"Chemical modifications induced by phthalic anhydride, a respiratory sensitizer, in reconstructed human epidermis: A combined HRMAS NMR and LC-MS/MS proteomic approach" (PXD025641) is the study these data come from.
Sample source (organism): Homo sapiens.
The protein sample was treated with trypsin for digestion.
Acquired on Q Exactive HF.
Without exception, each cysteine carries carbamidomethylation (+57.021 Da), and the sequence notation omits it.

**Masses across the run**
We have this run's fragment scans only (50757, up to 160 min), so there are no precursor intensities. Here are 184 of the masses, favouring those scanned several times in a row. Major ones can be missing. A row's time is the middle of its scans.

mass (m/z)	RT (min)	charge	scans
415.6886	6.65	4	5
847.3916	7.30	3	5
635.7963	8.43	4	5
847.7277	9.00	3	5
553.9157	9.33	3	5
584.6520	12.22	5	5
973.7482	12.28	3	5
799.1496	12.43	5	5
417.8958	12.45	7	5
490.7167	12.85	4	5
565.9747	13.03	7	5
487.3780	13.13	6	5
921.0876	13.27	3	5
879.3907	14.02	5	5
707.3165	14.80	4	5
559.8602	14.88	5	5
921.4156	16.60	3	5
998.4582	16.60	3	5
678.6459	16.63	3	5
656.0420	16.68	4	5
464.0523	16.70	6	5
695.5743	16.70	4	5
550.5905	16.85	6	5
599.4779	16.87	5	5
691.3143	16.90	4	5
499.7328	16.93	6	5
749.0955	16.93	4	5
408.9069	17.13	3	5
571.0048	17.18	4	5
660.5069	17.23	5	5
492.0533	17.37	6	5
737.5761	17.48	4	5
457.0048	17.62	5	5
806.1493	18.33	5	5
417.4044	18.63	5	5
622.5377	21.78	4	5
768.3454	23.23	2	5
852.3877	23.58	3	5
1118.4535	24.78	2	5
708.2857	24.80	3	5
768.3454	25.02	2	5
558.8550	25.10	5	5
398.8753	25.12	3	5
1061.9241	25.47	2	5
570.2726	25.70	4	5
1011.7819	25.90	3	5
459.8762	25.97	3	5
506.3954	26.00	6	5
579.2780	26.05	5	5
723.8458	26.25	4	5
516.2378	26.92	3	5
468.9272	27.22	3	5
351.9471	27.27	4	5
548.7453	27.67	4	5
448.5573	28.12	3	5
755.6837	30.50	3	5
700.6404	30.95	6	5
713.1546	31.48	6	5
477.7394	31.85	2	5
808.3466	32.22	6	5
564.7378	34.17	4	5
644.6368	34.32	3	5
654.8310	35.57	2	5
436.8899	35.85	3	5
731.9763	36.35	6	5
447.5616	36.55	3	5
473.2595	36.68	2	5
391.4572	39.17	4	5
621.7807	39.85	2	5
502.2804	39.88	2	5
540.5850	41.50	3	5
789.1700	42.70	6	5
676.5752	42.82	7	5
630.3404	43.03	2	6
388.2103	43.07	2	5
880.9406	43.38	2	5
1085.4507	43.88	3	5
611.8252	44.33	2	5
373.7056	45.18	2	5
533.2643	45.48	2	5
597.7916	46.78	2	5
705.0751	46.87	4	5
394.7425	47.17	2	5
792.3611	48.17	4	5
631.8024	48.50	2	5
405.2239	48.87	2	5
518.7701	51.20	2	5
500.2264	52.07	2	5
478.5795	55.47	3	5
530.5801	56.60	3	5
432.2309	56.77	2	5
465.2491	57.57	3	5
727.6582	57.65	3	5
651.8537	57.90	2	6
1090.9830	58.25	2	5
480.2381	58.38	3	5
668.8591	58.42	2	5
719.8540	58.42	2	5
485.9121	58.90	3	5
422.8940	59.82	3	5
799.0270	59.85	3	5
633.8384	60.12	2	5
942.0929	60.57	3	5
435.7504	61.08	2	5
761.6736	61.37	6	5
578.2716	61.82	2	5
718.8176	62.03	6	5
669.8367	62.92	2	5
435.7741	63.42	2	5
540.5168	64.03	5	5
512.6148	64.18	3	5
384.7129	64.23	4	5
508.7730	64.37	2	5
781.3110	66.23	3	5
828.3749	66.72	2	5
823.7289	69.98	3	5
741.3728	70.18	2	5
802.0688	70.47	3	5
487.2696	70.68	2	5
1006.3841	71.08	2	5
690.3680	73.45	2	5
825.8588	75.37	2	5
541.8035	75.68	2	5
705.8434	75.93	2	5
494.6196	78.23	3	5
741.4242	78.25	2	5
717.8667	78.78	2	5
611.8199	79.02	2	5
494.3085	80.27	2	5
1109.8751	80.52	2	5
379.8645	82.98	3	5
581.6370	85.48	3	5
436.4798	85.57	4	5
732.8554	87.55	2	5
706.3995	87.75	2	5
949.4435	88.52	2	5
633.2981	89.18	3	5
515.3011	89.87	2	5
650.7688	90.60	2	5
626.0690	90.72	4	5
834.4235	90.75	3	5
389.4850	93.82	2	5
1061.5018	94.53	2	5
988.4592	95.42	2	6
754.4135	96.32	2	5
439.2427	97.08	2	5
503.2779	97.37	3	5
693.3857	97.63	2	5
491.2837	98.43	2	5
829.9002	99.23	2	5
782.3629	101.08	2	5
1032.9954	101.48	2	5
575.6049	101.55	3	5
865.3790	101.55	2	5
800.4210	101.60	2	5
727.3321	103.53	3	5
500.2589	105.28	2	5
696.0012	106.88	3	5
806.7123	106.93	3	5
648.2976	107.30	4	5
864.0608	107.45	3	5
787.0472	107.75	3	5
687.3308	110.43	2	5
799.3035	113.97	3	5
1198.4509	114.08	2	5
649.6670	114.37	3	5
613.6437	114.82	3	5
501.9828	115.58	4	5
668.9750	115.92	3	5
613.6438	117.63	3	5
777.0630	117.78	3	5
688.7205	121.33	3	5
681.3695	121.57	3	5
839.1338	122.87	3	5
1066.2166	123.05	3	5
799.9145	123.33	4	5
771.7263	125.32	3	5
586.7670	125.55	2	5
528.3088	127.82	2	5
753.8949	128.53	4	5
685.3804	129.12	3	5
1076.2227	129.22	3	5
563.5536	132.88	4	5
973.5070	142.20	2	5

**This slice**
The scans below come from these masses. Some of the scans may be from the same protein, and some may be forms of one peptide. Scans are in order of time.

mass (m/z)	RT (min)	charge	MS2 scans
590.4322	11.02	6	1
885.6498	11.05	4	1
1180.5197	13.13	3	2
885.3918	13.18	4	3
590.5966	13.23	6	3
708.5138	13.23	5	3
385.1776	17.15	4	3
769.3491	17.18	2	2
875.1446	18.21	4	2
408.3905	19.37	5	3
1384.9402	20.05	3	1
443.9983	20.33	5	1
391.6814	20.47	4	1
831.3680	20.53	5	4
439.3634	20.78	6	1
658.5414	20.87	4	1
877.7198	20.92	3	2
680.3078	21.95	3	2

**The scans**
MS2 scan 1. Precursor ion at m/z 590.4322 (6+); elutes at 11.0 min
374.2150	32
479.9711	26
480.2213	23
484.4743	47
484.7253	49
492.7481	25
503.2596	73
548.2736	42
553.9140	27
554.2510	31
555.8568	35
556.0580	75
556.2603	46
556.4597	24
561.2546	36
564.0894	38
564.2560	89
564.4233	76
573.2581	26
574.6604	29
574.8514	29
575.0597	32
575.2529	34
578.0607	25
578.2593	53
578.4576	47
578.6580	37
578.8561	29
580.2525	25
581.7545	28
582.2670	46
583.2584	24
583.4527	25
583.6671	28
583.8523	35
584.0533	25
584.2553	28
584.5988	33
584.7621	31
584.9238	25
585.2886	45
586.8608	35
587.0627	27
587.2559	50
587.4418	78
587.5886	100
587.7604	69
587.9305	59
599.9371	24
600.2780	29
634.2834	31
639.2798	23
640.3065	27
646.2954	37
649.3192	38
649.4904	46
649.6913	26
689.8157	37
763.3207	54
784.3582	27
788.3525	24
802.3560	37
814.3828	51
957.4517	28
Marked peaks: y3 (374.2150) | y4 (503.2596) | y7 (814.3828) | y9^2 (492.7481) | y11^2 (585.2886) | y15^2 (784.3582) | y17^3 (599.9371) | y32^6 (564.0894) | b8 (763.3207) | b16^2 (802.3560) | prec-H2O^6 (587.4418) | prec-NH3^6 (587.5886) | y32^6 M+1 (564.2560) | y32^6 M+2 (564.4233) | prec-NH3^6 M+1 (587.7604) | prec-NH3^6 M+2 (587.9305)
Peptide: ASHGHSADSSRQSGTHHTESSSHGQAVSSHEQAR
Confidence: probable, 90%
Source protein: Filaggrin (FLG, P20930)

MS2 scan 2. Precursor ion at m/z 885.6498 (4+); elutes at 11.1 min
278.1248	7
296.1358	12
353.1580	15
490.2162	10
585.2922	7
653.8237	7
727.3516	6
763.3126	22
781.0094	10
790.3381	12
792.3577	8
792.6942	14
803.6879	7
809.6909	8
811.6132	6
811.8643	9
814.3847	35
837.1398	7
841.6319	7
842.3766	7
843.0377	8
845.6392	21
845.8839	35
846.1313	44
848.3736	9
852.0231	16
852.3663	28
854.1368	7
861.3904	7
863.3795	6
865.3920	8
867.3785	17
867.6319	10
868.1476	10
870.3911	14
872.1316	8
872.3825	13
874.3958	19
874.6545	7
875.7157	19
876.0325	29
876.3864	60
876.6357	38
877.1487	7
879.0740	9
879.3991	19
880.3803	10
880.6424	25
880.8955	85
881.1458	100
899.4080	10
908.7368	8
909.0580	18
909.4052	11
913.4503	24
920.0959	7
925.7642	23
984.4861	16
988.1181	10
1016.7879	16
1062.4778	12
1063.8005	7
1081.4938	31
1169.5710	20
Marked peaks: y6 (727.3516) | y7 (814.3847) | y8 (913.4503) | y9 (984.4861) | y11 (1169.5710) | y11^2 (585.2922) | y12^2 (653.8237) | y17^2 (899.4080) | y26^3 (925.7642) | y29^3 (1016.7879) | y30^3 (1062.4778) | y31^3 (1081.4938) | b3 (296.1358) | b4 (353.1580) | b5 (490.2162) | b8 (763.3126) | b23^3 (790.3381) | b25^3 (852.0231) | b26^3 (875.7157) | b27^3 (908.7368) | b3-H2O (278.1248) | prec-H2O^4 (880.6424) | prec-NH3^4 (880.8955) | prec-NH3^4 M+1 (881.1458)
Peptide: ASHGHSADSSRQSGTHHTESSSHGQAVSSHEQAR selected as M+2
Confidence: probable, 90%
Source protein: Filaggrin (FLG, P20930)

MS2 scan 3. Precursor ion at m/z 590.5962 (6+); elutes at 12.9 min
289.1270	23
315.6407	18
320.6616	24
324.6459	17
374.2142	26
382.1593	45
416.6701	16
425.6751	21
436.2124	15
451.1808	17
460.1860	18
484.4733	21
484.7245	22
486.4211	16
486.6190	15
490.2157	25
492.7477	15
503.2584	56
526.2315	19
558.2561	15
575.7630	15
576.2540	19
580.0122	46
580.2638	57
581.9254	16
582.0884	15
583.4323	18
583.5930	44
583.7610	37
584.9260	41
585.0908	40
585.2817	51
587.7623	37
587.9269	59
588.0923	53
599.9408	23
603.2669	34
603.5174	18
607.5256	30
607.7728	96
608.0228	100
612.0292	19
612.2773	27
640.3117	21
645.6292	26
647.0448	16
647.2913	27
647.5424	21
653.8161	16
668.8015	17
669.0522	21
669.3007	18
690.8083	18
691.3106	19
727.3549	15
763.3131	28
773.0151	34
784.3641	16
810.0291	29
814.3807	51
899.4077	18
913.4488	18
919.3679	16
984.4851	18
Against scan 1, the neutral mass is about 0.98 Da heavier. Recurring here: scan 1's b8, y3, y4, y7, y9^2, y11^2, y15^2 and y17^3.
Marked peaks: y3 (374.2142) | y4 (503.2584) | y5 (640.3117) | y5^2 (320.6616) | y6 (727.3549) | y7 (814.3807) | y8 (913.4488) | y9 (984.4851) | y9^2 (492.7477) | y11^2 (585.2817) | y12^2 (653.8161) | y12^3 (436.2124) | y15^2 (784.3641) | y17^2 (899.4077) | y17^3 (599.9408) | y18^3 (645.6292) | y19^3 (691.3106) | y22^3 (773.0151) | b5 (490.2157) | b6^2 (289.1270) | b7^2 (324.6459) | b8 (763.3131) | b8^2 (382.1593) | b9^2 (425.6751) | b7-H2O^2 (315.6407) | b9-H2O^2 (416.6701) | b10-H2O (919.3679) | b10-H2O^2 (460.1860) | prec-NH3^6 (587.7623) | prec-NH3^6 M+1 (587.9269) | prec-NH3^6 M+2 (588.0923)
Peptide: ASHGHSADSSRQ[+0.9840]SGTHHTESSSHGQAVSSHEQAR
Confidence: uncertain, 55%
Could also be: ASHGHSADSSRQSGTHHTESSSHGQAVSSHEQAR selected as M+1, outside chance, 35%
Source protein: Filaggrin (FLG, P20930)

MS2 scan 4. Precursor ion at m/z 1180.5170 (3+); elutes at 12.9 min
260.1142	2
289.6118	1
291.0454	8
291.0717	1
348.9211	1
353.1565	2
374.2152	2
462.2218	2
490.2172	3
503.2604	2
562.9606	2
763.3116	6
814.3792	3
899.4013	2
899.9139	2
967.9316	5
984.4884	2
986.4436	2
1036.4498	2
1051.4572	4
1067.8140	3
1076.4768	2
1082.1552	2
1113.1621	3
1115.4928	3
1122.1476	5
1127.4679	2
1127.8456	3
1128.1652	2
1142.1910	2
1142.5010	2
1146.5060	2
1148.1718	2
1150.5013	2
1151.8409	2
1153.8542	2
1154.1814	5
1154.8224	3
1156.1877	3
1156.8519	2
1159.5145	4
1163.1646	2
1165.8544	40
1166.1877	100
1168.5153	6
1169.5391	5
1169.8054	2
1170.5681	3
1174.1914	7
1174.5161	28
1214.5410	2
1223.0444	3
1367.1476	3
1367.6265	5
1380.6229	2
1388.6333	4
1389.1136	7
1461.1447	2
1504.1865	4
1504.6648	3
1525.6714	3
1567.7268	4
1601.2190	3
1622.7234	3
Marked peaks: y3 (374.2152) | y4 (503.2604) | y7 (814.3792) | y9 (984.4884) | y15 (1567.7268) | y17^2 (899.4013) | y18^2 (967.9316) | y19^2 (1036.4498) | y21^2 (1115.4928) | y26^2 (1388.6333) | b4 (353.1565) | b5 (490.2172) | b8 (763.3116) | y22-NH3^2 (1150.5013) | y23-H2O^2 (1214.5410) | a5 (462.2218) | prec-H2O^3 (1174.1914) | prec-NH3^3 (1174.5161)
Peptide: ASHGHSADSSRQ[+0.9840]SGTHHTESSSHGQAVSSHEQAR selected as M+1
Confidence: favoured, 70%
Could also be: ASHGHSADSSRQSGTHHTESSSHGQAVSSHEQAR selected as M+2, outside chance, 20%
Source protein: Filaggrin (FLG, P20930)

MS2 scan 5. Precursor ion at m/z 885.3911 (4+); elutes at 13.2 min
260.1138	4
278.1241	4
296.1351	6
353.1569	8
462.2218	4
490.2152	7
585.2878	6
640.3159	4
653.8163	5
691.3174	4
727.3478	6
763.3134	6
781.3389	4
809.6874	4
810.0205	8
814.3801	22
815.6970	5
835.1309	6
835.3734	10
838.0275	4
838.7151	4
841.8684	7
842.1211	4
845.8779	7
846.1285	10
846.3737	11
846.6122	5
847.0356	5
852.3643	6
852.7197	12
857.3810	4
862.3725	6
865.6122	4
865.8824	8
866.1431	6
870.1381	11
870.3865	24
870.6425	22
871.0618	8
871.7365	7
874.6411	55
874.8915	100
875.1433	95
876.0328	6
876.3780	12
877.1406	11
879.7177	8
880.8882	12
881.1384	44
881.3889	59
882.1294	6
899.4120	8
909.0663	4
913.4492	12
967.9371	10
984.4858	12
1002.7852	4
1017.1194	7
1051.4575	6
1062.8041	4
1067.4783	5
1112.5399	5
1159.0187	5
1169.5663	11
Compared with scan 1, the neutral mass is about 0.99 Da heavier. Recurring here: that scan's b8, y7 and y11^2.
Marked peaks: y5 (640.3159) | y6 (727.3478) | y7 (814.3801) | y8 (913.4492) | y9 (984.4858) | y10 (1112.5399) | y11 (1169.5663) | y11^2 (585.2878) | y12^2 (653.8163) | y17^2 (899.4120) | y18^2 (967.9371) | y19^3 (691.3174) | y22^2 (1159.0187) | y23^3 (815.6970) | y29^3 (1017.1194) | y30^3 (1062.8041) | y32^4 (845.8779) | b3 (296.1351) | b4 (353.1569) | b5 (490.2152) | b8 (763.3134) | b25^3 (852.3643) | b26^3 (876.0328) | b27^3 (909.0663) | b3-H2O (278.1241) | b17-H2O^2 (862.3725) | a5 (462.2218) | prec-H2O^4 (880.8882) | prec-NH3^4 (881.1384) | y32^4 M+1 (846.1285) | y32^4 M+2 (846.3737) | prec-NH3^4 M+1 (881.3889)
Peptide: ASHGHSADSSR[+0.9840]QSGTHHTESSSHGQAVSSHEQAR
Confidence: favoured, 70%
Could also be: ASHGHSADSSRQSGTHHTESSSHGQAVSSHEQAR selected as M+1, outside chance, 15%; ASHGHSADSSRQ[+0.9840]SGTHHTESSSHGQAVSSHEQAR, outside chance, 5%
Source protein: Filaggrin (FLG, P20930)

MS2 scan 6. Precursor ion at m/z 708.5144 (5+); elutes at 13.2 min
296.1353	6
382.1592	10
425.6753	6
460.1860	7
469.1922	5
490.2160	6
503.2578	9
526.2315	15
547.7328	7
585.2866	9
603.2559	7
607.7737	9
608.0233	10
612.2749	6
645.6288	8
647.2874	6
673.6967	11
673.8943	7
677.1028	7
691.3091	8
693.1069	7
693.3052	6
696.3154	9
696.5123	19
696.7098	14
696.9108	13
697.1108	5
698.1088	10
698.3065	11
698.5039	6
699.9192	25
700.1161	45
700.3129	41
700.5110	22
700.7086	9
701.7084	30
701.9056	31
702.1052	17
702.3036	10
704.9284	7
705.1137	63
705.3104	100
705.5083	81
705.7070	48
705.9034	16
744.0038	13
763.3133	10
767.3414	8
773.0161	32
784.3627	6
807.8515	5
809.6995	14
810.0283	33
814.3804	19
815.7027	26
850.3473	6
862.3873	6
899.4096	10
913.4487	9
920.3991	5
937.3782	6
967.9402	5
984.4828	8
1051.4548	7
Against scan 1, the neutral mass is about 0.99 Da heavier. Shared peaks include scan 1's b8, y4, y7, y11^2 and y15^2.
Marked peaks: y4 (503.2578) | y7 (814.3804) | y8 (913.4487) | y9 (984.4828) | y11^2 (585.2866) | y15^2 (784.3627) | y17^2 (899.4096) | y18^2 (967.9402) | y18^3 (645.6288) | y19^3 (691.3091) | y21^3 (744.0038) | y22^3 (773.0161) | b3 (296.1353) | b5 (490.2160) | b8 (763.3133) | b8^2 (382.1592) | b9 (850.3473) | b9^2 (425.6753) | b10 (937.3782) | b10^2 (469.1922) | b10-H2O^2 (460.1860) | b12-NH3^2 (603.2559) | prec-NH3^5 (705.1137) | prec-NH3^5 M+1 (705.3104) | prec-NH3^5 M+2 (705.5083) | prec-NH3^5 M+3 (705.7070)
Peptide: ASHGHSADSSRQ[+0.9840]SGTHHTESSSHGQAVSSHEQAR
Confidence: uncertain, 50%
Could also be: ASHGHSADSSRQSGTHHTESSSHGQAVSSHEQAR selected as M+1, uncertain, 40%
Source protein: Filaggrin (FLG, P20930)

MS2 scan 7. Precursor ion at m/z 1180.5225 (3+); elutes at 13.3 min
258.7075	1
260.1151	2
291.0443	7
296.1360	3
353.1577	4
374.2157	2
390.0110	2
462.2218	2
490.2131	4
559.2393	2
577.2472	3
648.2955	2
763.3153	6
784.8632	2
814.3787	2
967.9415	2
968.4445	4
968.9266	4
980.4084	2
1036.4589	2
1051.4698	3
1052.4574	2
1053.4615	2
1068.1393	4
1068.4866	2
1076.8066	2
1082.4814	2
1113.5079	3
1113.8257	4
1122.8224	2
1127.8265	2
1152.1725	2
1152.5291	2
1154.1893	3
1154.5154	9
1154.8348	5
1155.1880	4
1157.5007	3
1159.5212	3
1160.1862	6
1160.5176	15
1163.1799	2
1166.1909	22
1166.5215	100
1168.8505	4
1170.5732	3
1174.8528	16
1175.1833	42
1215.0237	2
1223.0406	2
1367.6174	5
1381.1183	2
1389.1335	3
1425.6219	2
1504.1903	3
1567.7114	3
Marked peaks: y3 (374.2157) | y7 (814.3787) | y15 (1567.7114) | y18^2 (967.9415) | y19^2 (1036.4589) | y23^2 (1223.0406) | b3 (296.1360) | b4 (353.1577) | b5 (490.2131) | b6 (577.2472) | b7 (648.2955) | b8 (763.3153) | y11-NH3 (1152.5291) | b6-H2O (559.2393) | a5 (462.2218) | y18^2 M+1 (968.4445)
Peptide: ASHGHSADSSRQSGTHHTESSSHGQAVSSHEQAR selected as M+2
Confidence: favoured, 75%
Could also be: ASHGHSADSSRQ[+0.9840]SGTHHTESSSHGQAVSSHEQAR selected as M+1, outside chance, 15%
Source protein: Filaggrin (FLG, P20930)

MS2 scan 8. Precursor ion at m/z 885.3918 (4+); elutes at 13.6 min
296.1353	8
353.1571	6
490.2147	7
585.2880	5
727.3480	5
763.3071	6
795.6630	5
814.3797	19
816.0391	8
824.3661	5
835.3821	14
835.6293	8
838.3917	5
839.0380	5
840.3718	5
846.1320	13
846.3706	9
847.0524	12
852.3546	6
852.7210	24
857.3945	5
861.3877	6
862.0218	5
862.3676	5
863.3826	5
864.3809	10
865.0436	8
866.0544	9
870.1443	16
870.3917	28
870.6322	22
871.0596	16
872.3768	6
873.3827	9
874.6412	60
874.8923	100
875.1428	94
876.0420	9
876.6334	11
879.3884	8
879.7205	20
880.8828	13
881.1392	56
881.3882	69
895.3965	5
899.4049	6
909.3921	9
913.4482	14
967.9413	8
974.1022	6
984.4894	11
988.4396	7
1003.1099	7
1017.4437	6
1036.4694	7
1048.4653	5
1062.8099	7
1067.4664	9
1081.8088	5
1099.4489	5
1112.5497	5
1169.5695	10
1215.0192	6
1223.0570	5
Marked peaks: y6 (727.3480) | y7 (814.3797) | y8 (913.4482) | y9 (984.4894) | y10 (1112.5497) | y11 (1169.5695) | y11^2 (585.2880) | y17^2 (899.4049) | y18^2 (967.9413) | y19^2 (1036.4694) | y23^2 (1223.0570) | y30^3 (1062.8099) | y31^3 (1081.8088) | b3 (296.1353) | b4 (353.1571) | b5 (490.2147) | b8 (763.3071) | b25^3 (852.3546) | b26^3 (876.0420) | y16-NH3^2 (840.3718) | b17-H2O^2 (862.3676) | prec-H2O^4 (880.8828) | prec-NH3^4 (881.1392) | prec-NH3^4 M+1 (881.3882)
Peptide: ASHGHSADSSR[+0.9840]QSGTHHTESSSHGQAVSSHEQAR
Confidence: outside chance, 20%
Could also be: ASHGHSADSSRQSGTHHTESSSHGQAVSSHEQAR selected as M+1, outside chance, 15%
Source protein: Filaggrin (FLG, P20930), if the peptide is right

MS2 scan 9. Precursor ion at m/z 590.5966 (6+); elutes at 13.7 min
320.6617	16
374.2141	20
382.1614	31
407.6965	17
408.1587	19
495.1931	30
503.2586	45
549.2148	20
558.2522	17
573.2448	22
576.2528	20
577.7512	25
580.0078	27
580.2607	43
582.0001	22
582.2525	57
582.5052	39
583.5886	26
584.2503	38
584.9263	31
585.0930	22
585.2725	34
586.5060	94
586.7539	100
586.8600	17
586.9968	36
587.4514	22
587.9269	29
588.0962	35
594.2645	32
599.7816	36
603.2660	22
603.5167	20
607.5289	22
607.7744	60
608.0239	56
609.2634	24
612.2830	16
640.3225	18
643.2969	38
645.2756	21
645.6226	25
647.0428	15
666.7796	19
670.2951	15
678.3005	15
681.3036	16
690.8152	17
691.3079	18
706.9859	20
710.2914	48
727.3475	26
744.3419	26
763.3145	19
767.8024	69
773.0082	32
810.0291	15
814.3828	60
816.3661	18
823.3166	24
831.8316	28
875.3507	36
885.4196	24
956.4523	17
Marked peaks: y3 (374.2141) | y4 (503.2586) | y5 (640.3225) | y5^2 (320.6617) | y6 (727.3475) | y7 (814.3828) | y7^2 (407.6965) | y18^3 (645.6226) | y19^3 (691.3079) | y22^3 (773.0082) | b8 (763.3145) | b8^2 (382.1614)
Peptide: ASHGHSADSSR[+0.9840]QSGTHHTESSSHGQAVSSHEQAR
Confidence: uncertain, 40%
Could also be: ASHGHSADSSRQSGTHHTESSSHGQ[+0.9840]AVSSHEQAR, outside chance, 20%; ASHGHSADSSRQ[+0.9840]SGTHHTESSSHGQAVSSHEQAR, outside chance, 15%; ASHGHSADSSRQSGTHHTESSSHGQAVSSHEQAR selected as M+1, outside chance, 10%
Source protein: Filaggrin (FLG, P20930)

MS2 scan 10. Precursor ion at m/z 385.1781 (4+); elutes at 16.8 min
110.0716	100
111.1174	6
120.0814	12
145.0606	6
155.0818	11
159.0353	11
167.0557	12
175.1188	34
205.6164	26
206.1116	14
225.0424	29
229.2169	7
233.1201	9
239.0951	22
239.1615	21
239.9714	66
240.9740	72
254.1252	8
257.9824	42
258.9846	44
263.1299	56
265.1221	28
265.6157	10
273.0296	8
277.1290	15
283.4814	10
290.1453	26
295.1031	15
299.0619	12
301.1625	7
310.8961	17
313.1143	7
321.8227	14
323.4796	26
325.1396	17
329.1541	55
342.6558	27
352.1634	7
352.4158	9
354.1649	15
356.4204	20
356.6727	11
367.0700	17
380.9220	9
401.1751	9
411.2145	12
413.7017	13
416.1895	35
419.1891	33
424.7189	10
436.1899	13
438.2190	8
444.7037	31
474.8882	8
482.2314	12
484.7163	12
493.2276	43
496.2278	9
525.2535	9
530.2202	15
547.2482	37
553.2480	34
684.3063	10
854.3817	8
Marked peaks: y1 (175.1188) | y2 (290.1453) | y3 (419.1891) | y4 (547.2482) | y5 (684.3063) | y5^2 (342.6558) | y7^2 (444.7037) | y8^2 (493.2276) | y8^3 (329.1541) | y12^3 (474.8882) | y12^4 (356.4204) | b4 (416.1895) | b5 (553.2480) | b5^2 (277.1290) | b7^2 (354.1649) | b8 (854.3817) | b9^2 (496.2278) | y3-H2O (401.1751) | y4-NH3 (530.2202) | y4-H2O^2 (265.1221) | y4-NH3^2 (265.6157) | y7-NH3^2 (436.1899) | y8-NH3^2 (484.7163) | a2 (145.0606) | a5 (525.2535) | prec-NH3^4 (380.9220) | int(PG) (155.0818) | int(GSR) (301.1625) | int(GSRH) (438.2190) | immonium H (110.0716) | immonium F (120.0814) | y12^4 M+1 (356.6727)
Peptide: DGSRHPGFHQEDR
Confidence: secure, 99%
Source protein: Filaggrin (FLG, P20930)

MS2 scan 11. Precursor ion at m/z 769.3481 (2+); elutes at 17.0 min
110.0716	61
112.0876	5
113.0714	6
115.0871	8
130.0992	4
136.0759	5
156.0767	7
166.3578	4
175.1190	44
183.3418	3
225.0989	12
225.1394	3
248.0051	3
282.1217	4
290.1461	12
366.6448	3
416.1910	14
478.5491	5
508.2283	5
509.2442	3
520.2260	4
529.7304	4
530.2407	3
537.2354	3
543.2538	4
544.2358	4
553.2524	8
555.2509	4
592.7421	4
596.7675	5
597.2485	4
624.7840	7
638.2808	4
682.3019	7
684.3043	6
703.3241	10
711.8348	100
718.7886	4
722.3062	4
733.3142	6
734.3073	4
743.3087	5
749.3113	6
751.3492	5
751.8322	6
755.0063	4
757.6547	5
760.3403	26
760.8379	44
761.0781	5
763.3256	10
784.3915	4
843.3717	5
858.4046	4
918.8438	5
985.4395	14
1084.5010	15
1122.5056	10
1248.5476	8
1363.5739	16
Same neutral mass as scan 10, at another charge and at about the same time. The peaks in common include scan 10's b4, b5, y1, y2 and y5.
Marked peaks: y1 (175.1190) | y2 (290.1461) | y5 (684.3043) | y8 (985.4395) | y9 (1122.5056) | y12^2 (711.8348) | b4 (416.1910) | b5 (553.2524) | b11 (1248.5476) | b11^2 (624.7840) | b12 (1363.5739) | b12^2 (682.3019) | y12-NH3^2 (703.3241) | prec-H2O^2 (760.3403) | prec-NH3^2 (760.8379) | immonium H (110.0716) | immonium R-NH3 (112.0876)
Peptide: DGSRHPGFHQEDR
Confidence: secure, 98%
Source protein: Filaggrin (FLG, P20930)

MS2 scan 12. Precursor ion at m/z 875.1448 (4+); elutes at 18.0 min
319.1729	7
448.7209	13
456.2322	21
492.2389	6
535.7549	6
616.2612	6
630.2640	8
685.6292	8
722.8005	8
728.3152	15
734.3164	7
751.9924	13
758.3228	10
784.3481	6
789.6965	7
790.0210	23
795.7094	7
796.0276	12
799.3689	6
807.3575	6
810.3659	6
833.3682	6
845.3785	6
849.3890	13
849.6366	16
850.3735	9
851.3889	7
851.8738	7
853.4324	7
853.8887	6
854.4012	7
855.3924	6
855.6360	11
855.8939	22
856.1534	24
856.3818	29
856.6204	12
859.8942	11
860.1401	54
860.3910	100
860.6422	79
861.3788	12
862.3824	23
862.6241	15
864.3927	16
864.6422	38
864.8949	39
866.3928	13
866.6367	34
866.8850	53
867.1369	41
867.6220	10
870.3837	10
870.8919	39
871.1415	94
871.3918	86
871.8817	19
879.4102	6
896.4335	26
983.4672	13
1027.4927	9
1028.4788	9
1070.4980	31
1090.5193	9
Marked peaks: y3 (319.1729) | y4 (456.2322) | b17^2 (859.8942) | b21^3 (734.3164) | b6-H2O (630.2640) | b14-NH3^2 (722.8005) | b15-NH3^2 (758.3228) | b16-H2O^2 (807.3575) | prec-H2O^4 (870.3837) | b17^2 M+1 (860.3910)
Peptide: QSGTHHTESSSHGQAVSSHEQ[+0.9840]ARSSPGERHGSR selected as M+1
Confidence: outside chance, 15%
Could also be: QSGTHHTESSSHGQ[+0.9840]AVSSHEQARSSPGERHGSR selected as M+1, outside chance, 15%; QSGTHHTESSSHGQAVSSHEQARSSPGERHGSR selected as M+2, outside chance, 15%; Q[+0.9840]SGTHHTESSSHGQAVSSHEQARSSPGERHGSR selected as M+1, outside chance, 10%
Source protein: Filaggrin (FLG, P20930), if the peptide is right

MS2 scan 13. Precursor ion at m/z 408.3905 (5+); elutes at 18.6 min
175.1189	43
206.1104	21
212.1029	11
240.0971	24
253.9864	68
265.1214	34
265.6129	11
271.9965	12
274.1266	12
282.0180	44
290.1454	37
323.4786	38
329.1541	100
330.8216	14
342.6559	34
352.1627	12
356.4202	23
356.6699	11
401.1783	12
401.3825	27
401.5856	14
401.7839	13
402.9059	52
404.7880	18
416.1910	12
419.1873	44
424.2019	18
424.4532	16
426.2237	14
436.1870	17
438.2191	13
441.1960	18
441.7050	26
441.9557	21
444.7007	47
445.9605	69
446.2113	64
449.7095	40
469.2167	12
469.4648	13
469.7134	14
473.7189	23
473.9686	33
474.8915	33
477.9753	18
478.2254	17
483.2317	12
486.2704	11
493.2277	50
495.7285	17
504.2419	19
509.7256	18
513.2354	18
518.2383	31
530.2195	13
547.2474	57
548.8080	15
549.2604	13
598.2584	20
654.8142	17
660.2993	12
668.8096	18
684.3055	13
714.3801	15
Compared with scan 10, the neutral mass is about 500.23 Da heavier. Shared peaks include that scan's y3, y4, y5, y5^2, y7^2, y8^2, y8^3 and y12^3.
Marked peaks: y1 (175.1189) | y2 (290.1454) | y3 (419.1873) | y4 (547.2474) | y4^2 (274.1266) | y5 (684.3055) | y5^2 (342.6559) | y6^2 (416.1910) | y7^2 (444.7007) | y8^2 (493.2277) | y8^3 (329.1541) | y12^3 (474.8915) | y13^3 (513.2354) | y3-H2O (401.1783) | y4-NH3 (530.2195) | y4-H2O^2 (265.1214) | y4-NH3^2 (265.6129) | y7-NH3^2 (436.1870) | b2-H2O (240.0971) | b4-H2O (483.2317) | b5-H2O (598.2584) | b8-H2O^2 (449.7095) | b9-H2O^2 (518.2383) | b12-H2O^2 (668.8096) | prec-H2O^5 (404.7880) | int(GSRH) (438.2191)
Peptide: EQSRDGSRHPGFHQEDR
Confidence: secure, 99%
Source protein: Filaggrin (FLG, P20930)

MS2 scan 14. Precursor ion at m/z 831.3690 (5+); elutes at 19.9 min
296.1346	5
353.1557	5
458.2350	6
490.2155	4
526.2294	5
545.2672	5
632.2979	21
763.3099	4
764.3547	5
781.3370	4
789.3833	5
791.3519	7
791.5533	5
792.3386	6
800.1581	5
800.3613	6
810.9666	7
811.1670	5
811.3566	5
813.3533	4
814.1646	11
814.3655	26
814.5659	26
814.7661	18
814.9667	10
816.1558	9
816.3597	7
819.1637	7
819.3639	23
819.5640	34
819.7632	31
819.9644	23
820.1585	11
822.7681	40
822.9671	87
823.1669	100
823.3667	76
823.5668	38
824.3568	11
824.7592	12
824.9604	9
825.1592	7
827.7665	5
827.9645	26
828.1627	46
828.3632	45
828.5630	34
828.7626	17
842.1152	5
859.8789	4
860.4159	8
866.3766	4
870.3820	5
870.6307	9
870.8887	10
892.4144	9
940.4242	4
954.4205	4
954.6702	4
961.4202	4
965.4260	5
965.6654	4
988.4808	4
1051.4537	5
Marked peaks: y4 (458.2350) | y5 (545.2672) | y6 (632.2979) | y9 (988.4808) | y14^2 (764.3547) | y17^2 (892.4144) | b3 (296.1346) | b4 (353.1557) | b5 (490.2155) | b8 (763.3099) | prec-NH3^5 (827.7665) | prec-NH3^5 M+1 (827.9645) | prec-NH3^5 M+2 (828.1627) | prec-NH3^5 M+3 (828.3632)
Peptide: ASHGHSADSSRQSGTHHTESSSHGQAVSSHEQ[+0.9840]ARSSPGER selected as M+1
Confidence: favoured, 80%
Could also be: ASHGHSADSSRQSGTHHTESSSHGQ[+0.9840]AVSSHEQARSSPGER selected as M+1, outside chance, 5%
Source protein: Filaggrin (FLG, P20930)

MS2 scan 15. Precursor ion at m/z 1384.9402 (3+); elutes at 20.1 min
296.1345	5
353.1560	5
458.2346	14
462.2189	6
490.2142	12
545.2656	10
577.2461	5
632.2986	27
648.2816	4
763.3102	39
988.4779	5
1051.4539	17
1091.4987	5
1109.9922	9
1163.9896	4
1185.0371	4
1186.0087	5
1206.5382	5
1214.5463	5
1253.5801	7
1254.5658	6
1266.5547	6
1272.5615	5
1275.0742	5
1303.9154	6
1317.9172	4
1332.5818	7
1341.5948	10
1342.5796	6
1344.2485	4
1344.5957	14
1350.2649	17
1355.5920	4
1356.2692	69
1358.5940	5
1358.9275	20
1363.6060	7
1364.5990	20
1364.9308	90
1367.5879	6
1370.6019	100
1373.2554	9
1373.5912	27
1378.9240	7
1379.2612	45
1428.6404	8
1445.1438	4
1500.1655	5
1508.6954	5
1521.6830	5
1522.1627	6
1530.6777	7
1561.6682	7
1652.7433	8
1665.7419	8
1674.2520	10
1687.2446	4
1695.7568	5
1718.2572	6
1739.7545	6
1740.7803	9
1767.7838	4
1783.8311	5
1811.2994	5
Marked peaks: y4 (458.2346) | y5 (545.2656) | y6 (632.2986) | y9 (988.4779) | y13 (1428.6404) | y17 (1783.8311) | y21^2 (1091.4987) | y23^2 (1206.5382) | y24^2 (1275.0742) | b3 (296.1345) | b4 (353.1560) | b5 (490.2142) | b6 (577.2461) | b7 (648.2816) | b8 (763.3102) | y24-NH3^2 (1266.5547) | a5 (462.2189) | prec-NH3^3 (1378.9240) | prec-NH3^3 M+1 (1379.2612)
Peptide: ASHGHSADSSRQSGTHHTESSSHGQAVSSHEQ[+0.9840]ARSSPGER selected as M+1
Confidence: probable, 85%
Source protein: Filaggrin (FLG, P20930)

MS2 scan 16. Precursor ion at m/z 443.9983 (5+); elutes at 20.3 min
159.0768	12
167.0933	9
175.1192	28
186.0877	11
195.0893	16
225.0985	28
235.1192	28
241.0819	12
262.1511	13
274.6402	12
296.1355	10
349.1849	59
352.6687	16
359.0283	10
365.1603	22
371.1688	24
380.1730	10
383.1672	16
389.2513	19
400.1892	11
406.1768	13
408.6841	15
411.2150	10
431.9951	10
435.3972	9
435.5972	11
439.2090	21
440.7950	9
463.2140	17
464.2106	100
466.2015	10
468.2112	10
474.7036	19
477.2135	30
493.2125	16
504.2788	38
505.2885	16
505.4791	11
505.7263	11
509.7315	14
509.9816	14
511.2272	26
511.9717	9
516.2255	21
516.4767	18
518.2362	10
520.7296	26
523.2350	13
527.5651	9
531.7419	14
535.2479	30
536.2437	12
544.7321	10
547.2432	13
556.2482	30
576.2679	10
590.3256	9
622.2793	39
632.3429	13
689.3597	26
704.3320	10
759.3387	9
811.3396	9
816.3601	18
Marked peaks: y1 (175.1192) | y2 (262.1511) | y3 (349.1849) | y4 (464.2106) | y5 (535.2479) | y6 (622.2793) | y7 (759.3387) | y7^2 (380.1730) | y8 (816.3601) | y8^2 (408.6841) | y9^2 (477.2135) | y10^2 (520.7296) | y11^2 (556.2482) | y11^3 (371.1688) | y15^3 (547.2432) | b2 (235.1192) | b4 (439.2090) | b5 (576.2679) | b6 (704.3320) | b6^2 (352.6687) | b8^2 (474.7036) | y9-H2O^2 (468.2112) | a4 (411.2150) | int(AS) (159.0768) | int(HG-CO) (167.0933) | int(HG) (195.0893) | int(SH) (225.0985) | int(ASH) (296.1355)
Peptide: HPGFHQEDRASHGHSADSSR selected as M+1
Confidence: favoured, 75%
Could also be: HPGFHQ[+0.9840]EDRASHGHSADSSR, outside chance, 15%
Source protein: Filaggrin (FLG, P20930)

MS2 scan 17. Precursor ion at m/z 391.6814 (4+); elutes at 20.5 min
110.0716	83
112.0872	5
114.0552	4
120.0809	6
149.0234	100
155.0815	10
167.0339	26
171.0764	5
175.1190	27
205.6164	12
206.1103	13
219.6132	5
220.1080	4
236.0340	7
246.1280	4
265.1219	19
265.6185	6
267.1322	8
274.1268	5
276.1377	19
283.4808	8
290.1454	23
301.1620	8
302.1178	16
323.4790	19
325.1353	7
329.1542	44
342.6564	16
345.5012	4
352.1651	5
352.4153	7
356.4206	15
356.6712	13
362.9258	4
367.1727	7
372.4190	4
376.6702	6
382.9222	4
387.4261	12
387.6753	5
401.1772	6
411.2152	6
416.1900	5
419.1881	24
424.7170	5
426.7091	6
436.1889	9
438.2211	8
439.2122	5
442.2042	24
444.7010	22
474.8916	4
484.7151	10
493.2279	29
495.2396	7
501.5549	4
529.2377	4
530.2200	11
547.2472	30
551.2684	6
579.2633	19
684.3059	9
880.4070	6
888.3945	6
Compared with scan 10, the neutral mass is about 26.01 Da heavier. The peaks in common include scan 10's y4, y5, y5^2, y7^2, y8^2, y8^3, y12^3 and y12^4. Shifted by that mass, divided by the ion's charge: scan 10's b4 to 442.2042, b5 to 579.2633, b7^2 to 367.1727, b8 to 880.4070.
Marked peaks: y1 (175.1190) | y2 (290.1454) | y3 (419.1881) | y4 (547.2472) | y4^2 (274.1268) | y5 (684.3059) | y5^2 (342.6564) | y6^2 (416.1900) | y7 (888.3945) | y7^2 (444.7010) | y8^2 (493.2279) | y8^3 (329.1542) | y12^3 (474.8916) | y12^4 (356.4206) | b4 (442.2042) | b5 (579.2633) | b7^2 (367.1727) | b8 (880.4070) | y3-H2O (401.1772) | y4-H2O (529.2377) | y4-NH3 (530.2200) | y4-H2O^2 (265.1219) | y7-NH3^2 (436.1889) | y8-NH3^2 (484.7151) | a1 (114.0552) | a2 (171.0764) | a5 (551.2684) | prec-NH3^4 (387.4261) | int(PG) (155.0815) | int(GSR) (301.1620) | int(GSRH) (438.2211) | immonium H (110.0716) | immonium R-NH3 (112.0872) | immonium F (120.0809) | y12^4 M+1 (356.6712) | prec-NH3^4 M+1 (387.6753)
Peptide: [+26.0157]-DGSRHPGFHQEDR
Confidence: probable, 85%
Source protein: Filaggrin (FLG, P20930)

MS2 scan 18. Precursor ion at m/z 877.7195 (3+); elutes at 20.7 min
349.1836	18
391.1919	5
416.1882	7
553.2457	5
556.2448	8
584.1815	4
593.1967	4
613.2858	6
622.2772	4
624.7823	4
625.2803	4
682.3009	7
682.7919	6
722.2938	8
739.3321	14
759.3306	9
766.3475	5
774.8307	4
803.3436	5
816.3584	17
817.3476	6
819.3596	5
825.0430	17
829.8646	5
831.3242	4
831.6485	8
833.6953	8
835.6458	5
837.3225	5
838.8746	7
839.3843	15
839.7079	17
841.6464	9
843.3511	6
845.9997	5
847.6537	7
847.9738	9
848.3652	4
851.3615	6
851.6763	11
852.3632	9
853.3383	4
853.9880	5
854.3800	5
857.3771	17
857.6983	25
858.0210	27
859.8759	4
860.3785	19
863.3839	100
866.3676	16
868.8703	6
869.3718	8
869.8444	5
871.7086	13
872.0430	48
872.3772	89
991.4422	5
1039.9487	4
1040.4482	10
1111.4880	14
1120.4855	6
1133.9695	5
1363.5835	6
Against scan 10, this peptide measures about 1093.45 Da heavier. The peaks in common include scan 10's b4, b5 and b8. Shifted by that mass, divided by the ion's charge: that scan's y8^2 to 1039.9487 (y19^2 here).
Marked peaks: y3 (349.1836) | y6 (622.2772) | y7 (759.3306) | y8 (816.3584) | y10 (1040.4482) | y11 (1111.4880) | y11^2 (556.2448) | y19^2 (1039.9487) | b4 (416.1882) | b5 (553.2457) | b8 (854.3800) | b9 (991.4422) | b11^2 (624.7823) | b12 (1363.5835) | b12^2 (682.3009) | prec-H2O^3 (871.7086) | prec-NH3^3 (872.0430) | b11^2 M+1 (625.2803) | prec-NH3^3 M+1 (872.3772)
Peptide: DGSRHPGFHQEDR[+0.9840]ASHGHSADSSR
Confidence: favoured, 75%
Could also be: DGSRHPGFHQEDRASHGHSADSSR selected as M+1, outside chance, 5%; DGSRHPGFHQ[+0.9840]EDRASHGHSADSSR, outside chance, 5%
Source protein: Filaggrin (FLG, P20930)

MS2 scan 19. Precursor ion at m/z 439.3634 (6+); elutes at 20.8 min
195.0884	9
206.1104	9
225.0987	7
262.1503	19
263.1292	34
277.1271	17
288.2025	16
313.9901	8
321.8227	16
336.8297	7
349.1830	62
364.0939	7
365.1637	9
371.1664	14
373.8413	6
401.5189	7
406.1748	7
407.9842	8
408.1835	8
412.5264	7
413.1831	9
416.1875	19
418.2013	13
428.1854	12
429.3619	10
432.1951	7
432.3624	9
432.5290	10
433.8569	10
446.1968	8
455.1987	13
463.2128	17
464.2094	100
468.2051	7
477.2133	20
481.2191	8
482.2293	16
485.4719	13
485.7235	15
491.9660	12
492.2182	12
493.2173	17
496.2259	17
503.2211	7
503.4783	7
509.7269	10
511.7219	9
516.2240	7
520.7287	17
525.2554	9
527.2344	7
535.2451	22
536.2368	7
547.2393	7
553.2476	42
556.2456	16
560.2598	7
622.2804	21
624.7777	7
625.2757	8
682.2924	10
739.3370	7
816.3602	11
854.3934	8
Against scan 10, the neutral mass is about 1093.45 Da heavier. Recurring here: scan 10's b4, b5, b5^2, b8 and b9^2.
Marked peaks: y2 (262.1503) | y3 (349.1830) | y4 (464.2094) | y5 (535.2451) | y6 (622.2804) | y8 (816.3602) | y9^2 (477.2133) | y10^2 (520.7287) | y11^2 (556.2456) | y11^3 (371.1664) | b4 (416.1875) | b5 (553.2476) | b5^2 (277.1271) | b8 (854.3934) | b9^2 (496.2259) | b10^2 (560.2598) | b10^3 (373.8413) | b11^2 (624.7777) | b12^2 (682.2924) | b12^3 (455.1987) | y4-H2O (446.1968) | y9-H2O^2 (468.2051) | y10-H2O^2 (511.7219) | y11-H2O^2 (547.2393) | a5 (525.2554) | int(HG) (195.0884) | int(SH) (225.0987) | b11^2 M+1 (625.2757)
Peptide: DGSRHPGFHQEDR[+0.9840]ASHGHSADSSR
Confidence: secure, 98%
Source protein: Filaggrin (FLG, P20930)

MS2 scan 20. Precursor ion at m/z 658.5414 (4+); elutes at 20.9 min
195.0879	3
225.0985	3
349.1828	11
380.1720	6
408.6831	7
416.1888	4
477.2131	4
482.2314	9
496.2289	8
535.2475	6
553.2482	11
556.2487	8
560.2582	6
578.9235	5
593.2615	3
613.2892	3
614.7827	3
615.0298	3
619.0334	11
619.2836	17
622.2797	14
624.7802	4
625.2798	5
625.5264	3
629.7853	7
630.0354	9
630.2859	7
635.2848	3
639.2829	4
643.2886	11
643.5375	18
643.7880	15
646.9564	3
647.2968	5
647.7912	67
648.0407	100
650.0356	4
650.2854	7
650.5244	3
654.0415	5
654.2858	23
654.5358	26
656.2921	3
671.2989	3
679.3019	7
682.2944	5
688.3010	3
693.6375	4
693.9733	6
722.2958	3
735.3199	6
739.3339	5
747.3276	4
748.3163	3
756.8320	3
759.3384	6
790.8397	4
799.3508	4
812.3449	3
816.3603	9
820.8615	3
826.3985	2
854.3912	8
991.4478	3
The same neutral mass as scan 19, in a different charge state and at about the same time. Recurring here: scan 19's b11^2, b12^2, y3, y5, y6, y8, y9^2 and y11^2.
Marked peaks: y3 (349.1828) | y5 (535.2475) | y6 (622.2797) | y7 (759.3384) | y7^2 (380.1720) | y8 (816.3603) | y8^2 (408.6831) | y9^2 (477.2131) | y11^2 (556.2487) | y14^2 (756.8320) | y15^2 (820.8615) | y16^3 (593.2615) | y19^3 (693.6375) | y23^4 (629.7853) | b4 (416.1888) | b5 (553.2482) | b8 (854.3912) | b9 (991.4478) | b9^2 (496.2289) | b10^2 (560.2582) | b11^2 (624.7802) | b12^2 (682.2944) | y14-NH3^2 (748.3163) | y15-NH3^2 (812.3449) | a8 (826.3985) | prec-H2O^4 (654.0415) | prec-NH3^4 (654.2858) | b11^2 M+1 (625.2798) | y23^4 M+1 (630.0354) | y23^4 M+2 (630.2859) | prec-NH3^4 M+1 (654.5358) | y19^3 M+1 (693.9733)
Peptide: DGSRHPGFHQEDR[+0.9840]ASHGHSADSSR
Confidence: probable, 90%
Source protein: Filaggrin (FLG, P20930)

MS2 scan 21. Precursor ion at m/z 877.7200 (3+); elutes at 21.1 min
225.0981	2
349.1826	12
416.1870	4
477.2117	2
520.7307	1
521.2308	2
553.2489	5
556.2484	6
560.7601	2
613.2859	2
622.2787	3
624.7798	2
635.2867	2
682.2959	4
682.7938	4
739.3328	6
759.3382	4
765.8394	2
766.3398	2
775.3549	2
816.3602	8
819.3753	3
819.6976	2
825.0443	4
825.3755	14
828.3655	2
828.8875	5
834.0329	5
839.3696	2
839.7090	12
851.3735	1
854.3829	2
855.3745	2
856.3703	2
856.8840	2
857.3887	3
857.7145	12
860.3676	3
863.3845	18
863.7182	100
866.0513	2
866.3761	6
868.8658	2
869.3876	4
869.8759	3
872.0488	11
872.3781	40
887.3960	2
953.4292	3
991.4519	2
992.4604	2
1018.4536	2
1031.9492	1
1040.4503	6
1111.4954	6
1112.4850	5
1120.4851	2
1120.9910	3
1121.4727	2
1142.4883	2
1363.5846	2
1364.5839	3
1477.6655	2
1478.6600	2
Same neutral mass as scan 19, in a different charge state and at about the same time. The peaks in common include scan 19's b11^2, b12^2, y3, y6, y8, y9^2, y10^2 and y11^2.
Marked peaks: y3 (349.1826) | y6 (622.2787) | y7 (759.3382) | y8 (816.3602) | y9 (953.4292) | y9^2 (477.2117) | y10 (1040.4503) | y10^2 (520.7307) | y11 (1111.4954) | y11^2 (556.2484) | b4 (416.1870) | b5 (553.2489) | b8 (854.3829) | b9 (991.4519) | b11^2 (624.7798) | b12 (1363.5846) | b12^2 (682.2959) | prec-NH3^3 (872.0488) | b12^2 M+1 (682.7938) | b9 M+1 (992.4604) | b12 M+1 (1364.5839)
Peptide: DGSRHPGFHQEDR[+0.9840]ASHGHSADSSR
Confidence: favoured, 75%
Could also be: DGSRHPGFHQEDRASHGHSADSSR selected as M+1, outside chance, 15%
Source protein: Filaggrin (FLG, P20930)

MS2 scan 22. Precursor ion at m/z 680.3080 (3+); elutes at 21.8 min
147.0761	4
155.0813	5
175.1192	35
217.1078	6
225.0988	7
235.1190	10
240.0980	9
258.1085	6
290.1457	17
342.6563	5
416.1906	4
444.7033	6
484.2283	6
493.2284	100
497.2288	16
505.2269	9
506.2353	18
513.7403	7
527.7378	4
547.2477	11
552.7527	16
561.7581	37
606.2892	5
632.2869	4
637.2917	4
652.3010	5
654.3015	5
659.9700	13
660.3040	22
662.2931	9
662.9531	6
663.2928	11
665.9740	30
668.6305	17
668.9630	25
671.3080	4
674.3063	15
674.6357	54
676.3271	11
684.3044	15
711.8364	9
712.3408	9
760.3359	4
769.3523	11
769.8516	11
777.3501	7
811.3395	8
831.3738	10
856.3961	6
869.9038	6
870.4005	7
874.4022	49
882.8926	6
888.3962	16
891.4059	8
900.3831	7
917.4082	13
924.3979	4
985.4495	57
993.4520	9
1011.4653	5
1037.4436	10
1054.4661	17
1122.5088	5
Compared with scan 13, the neutral mass is about 0.99 Da heavier. Recurring here: scan 13's y1, y2, y4, y5, y5^2, y6^2, y7^2 and y8^2.
Marked peaks: y1 (175.1192) | y2 (290.1457) | y4 (547.2477) | y5 (684.3044) | y5^2 (342.6563) | y6 (831.3738) | y6^2 (416.1906) | y7 (888.3962) | y7^2 (444.7033) | y8 (985.4495) | y8^2 (493.2284) | y9 (1122.5088) | y9^2 (561.7581) | y15^2 (891.4059) | y16^3 (637.2917) | b2 (258.1085) | b8 (917.4082) | b9 (1054.4661) | b9^2 (527.7378) | y8-H2O^2 (484.2283) | y9-H2O^2 (552.7527) | y15-NH3^2 (882.8926) | b2-H2O (240.0980) | b8-NH3 (900.3831) | b9-NH3 (1037.4436) | b16-NH3^2 (924.3979) | prec-H2O^3 (674.3063) | prec-NH3^3 (674.6357) | int(PG) (155.0813) | int(HP) (235.1190)
Peptide: EQSRDGSR[+0.9840]HPGFHQEDR
Confidence: probable, 85%
Source protein: Filaggrin (FLG, P20930)

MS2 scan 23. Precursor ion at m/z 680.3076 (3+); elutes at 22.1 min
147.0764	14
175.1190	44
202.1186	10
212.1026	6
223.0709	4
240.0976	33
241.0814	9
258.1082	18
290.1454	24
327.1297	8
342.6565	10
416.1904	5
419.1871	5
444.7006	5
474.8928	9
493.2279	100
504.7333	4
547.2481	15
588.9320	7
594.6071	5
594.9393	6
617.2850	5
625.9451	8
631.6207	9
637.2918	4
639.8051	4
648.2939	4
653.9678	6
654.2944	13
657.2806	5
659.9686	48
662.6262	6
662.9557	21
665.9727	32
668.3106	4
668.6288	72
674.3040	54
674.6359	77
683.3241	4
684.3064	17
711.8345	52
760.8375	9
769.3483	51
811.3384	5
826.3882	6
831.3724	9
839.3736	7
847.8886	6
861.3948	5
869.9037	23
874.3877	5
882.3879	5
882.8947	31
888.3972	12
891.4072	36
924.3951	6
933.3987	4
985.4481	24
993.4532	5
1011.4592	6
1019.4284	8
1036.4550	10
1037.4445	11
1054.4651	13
Same precursor as scan 22 and at about the same time. A modification may sit on another residue here, which would move the fragments between the two sites. Recurring here: that scan's y6, y6^2, y7, y7^2, y8, y8^2, y15^2 and y16^3.
Marked peaks: y1 (175.1190) | y2 (290.1454) | y3 (419.1871) | y4 (547.2481) | y5 (684.3064) | y5^2 (342.6565) | y6 (831.3724) | y6^2 (416.1904) | y7 (888.3972) | y7^2 (444.7006) | y8 (985.4481) | y8^2 (493.2279) | y10^2 (639.8051) | y11^2 (683.3241) | y12^2 (711.8345) | y13^2 (769.3483) | y14^2 (847.8886) | y15^2 (891.4072) | y15^3 (594.6071) | y16^3 (637.2918) | b2 (258.1082) | b9 (1054.4651) | y13-NH3^2 (760.8375) | y14-NH3^2 (839.3736) | y15-NH3^2 (882.8947) | b2-H2O (240.0976) | b2-NH3 (241.0814) | b3-H2O (327.1297) | b9-H2O (1036.4550) | b9-NH3 (1037.4445) | b16-NH3^2 (924.3951) | prec-H2O^3 (674.3040) | prec-NH3^3 (674.6359) | y15^3 M+1 (594.9393)
Peptide: EQSR[+0.9840]DGSRHPGFHQEDR
Confidence: probable, 90%
Source protein: Filaggrin (FLG, P20930)

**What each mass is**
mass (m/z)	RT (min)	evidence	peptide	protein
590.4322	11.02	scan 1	ASHGHSADSSRQSGTHHTESSSHGQAVSSHEQAR	FLG
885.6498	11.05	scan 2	ASHGHSADSSRQSGTHHTESSSHGQAVSSHEQAR selected as M+2	FLG
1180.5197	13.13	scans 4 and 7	ASHGHSADSSRQSGTHHTESSSHGQAVSSHEQAR selected as M+2 (uncertain)	FLG
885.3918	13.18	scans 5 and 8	ASHGHSADSSR[+0.9840]QSGTHHTESSSHGQAVSSHEQAR (modification uncertain)	FLG
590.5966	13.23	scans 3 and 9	ASHGHSADSSRQ[+0.9840]SGTHHTESSSHGQAVSSHEQAR (uncertain)	FLG
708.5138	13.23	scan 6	ASHGHSADSSRQ[+0.9840]SGTHHTESSSHGQAVSSHEQAR (uncertain)	FLG
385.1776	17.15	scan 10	DGSRHPGFHQEDR	FLG
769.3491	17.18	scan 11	DGSRHPGFHQEDR	FLG
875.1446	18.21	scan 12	QSGTHHTESSSHGQAVSSHEQ[+0.9840]ARSSPGERHGSR selected as M+1 (only a guess)	FLG, if the peptide is right
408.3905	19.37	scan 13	EQSRDGSRHPGFHQEDR	FLG
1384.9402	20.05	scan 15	ASHGHSADSSRQSGTHHTESSSHGQAVSSHEQ[+0.9840]ARSSPGER selected as M+1	FLG
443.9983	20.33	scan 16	HPGFHQEDRASHGHSADSSR selected as M+1 (uncertain)	FLG
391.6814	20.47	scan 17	[+26.0157]-DGSRHPGFHQEDR	FLG
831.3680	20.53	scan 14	ASHGHSADSSRQSGTHHTESSSHGQAVSSHEQ[+0.9840]ARSSPGER selected as M+1 (uncertain)	FLG
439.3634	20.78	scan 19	DGSRHPGFHQEDR[+0.9840]ASHGHSADSSR	FLG
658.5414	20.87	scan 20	DGSRHPGFHQEDR[+0.9840]ASHGHSADSSR	FLG
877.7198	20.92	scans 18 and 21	DGSRHPGFHQEDR[+0.9840]ASHGHSADSSR (modification uncertain)	FLG
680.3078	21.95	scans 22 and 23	EQSR[+0.9840]DGSRHPGFHQEDR	FLG

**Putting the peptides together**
- Scans 1, 2, 3, 4, 5, 6, 7, 9, 10, 11, 13, 14, 15, 16, 17, 18, 19, 20, 21, 22 and 23: 6 peptides of Filaggrin (FLG, P20930). These scans cover residues 1300-1356 of its 4061 residues. Scans 8 and 12 may belong here too.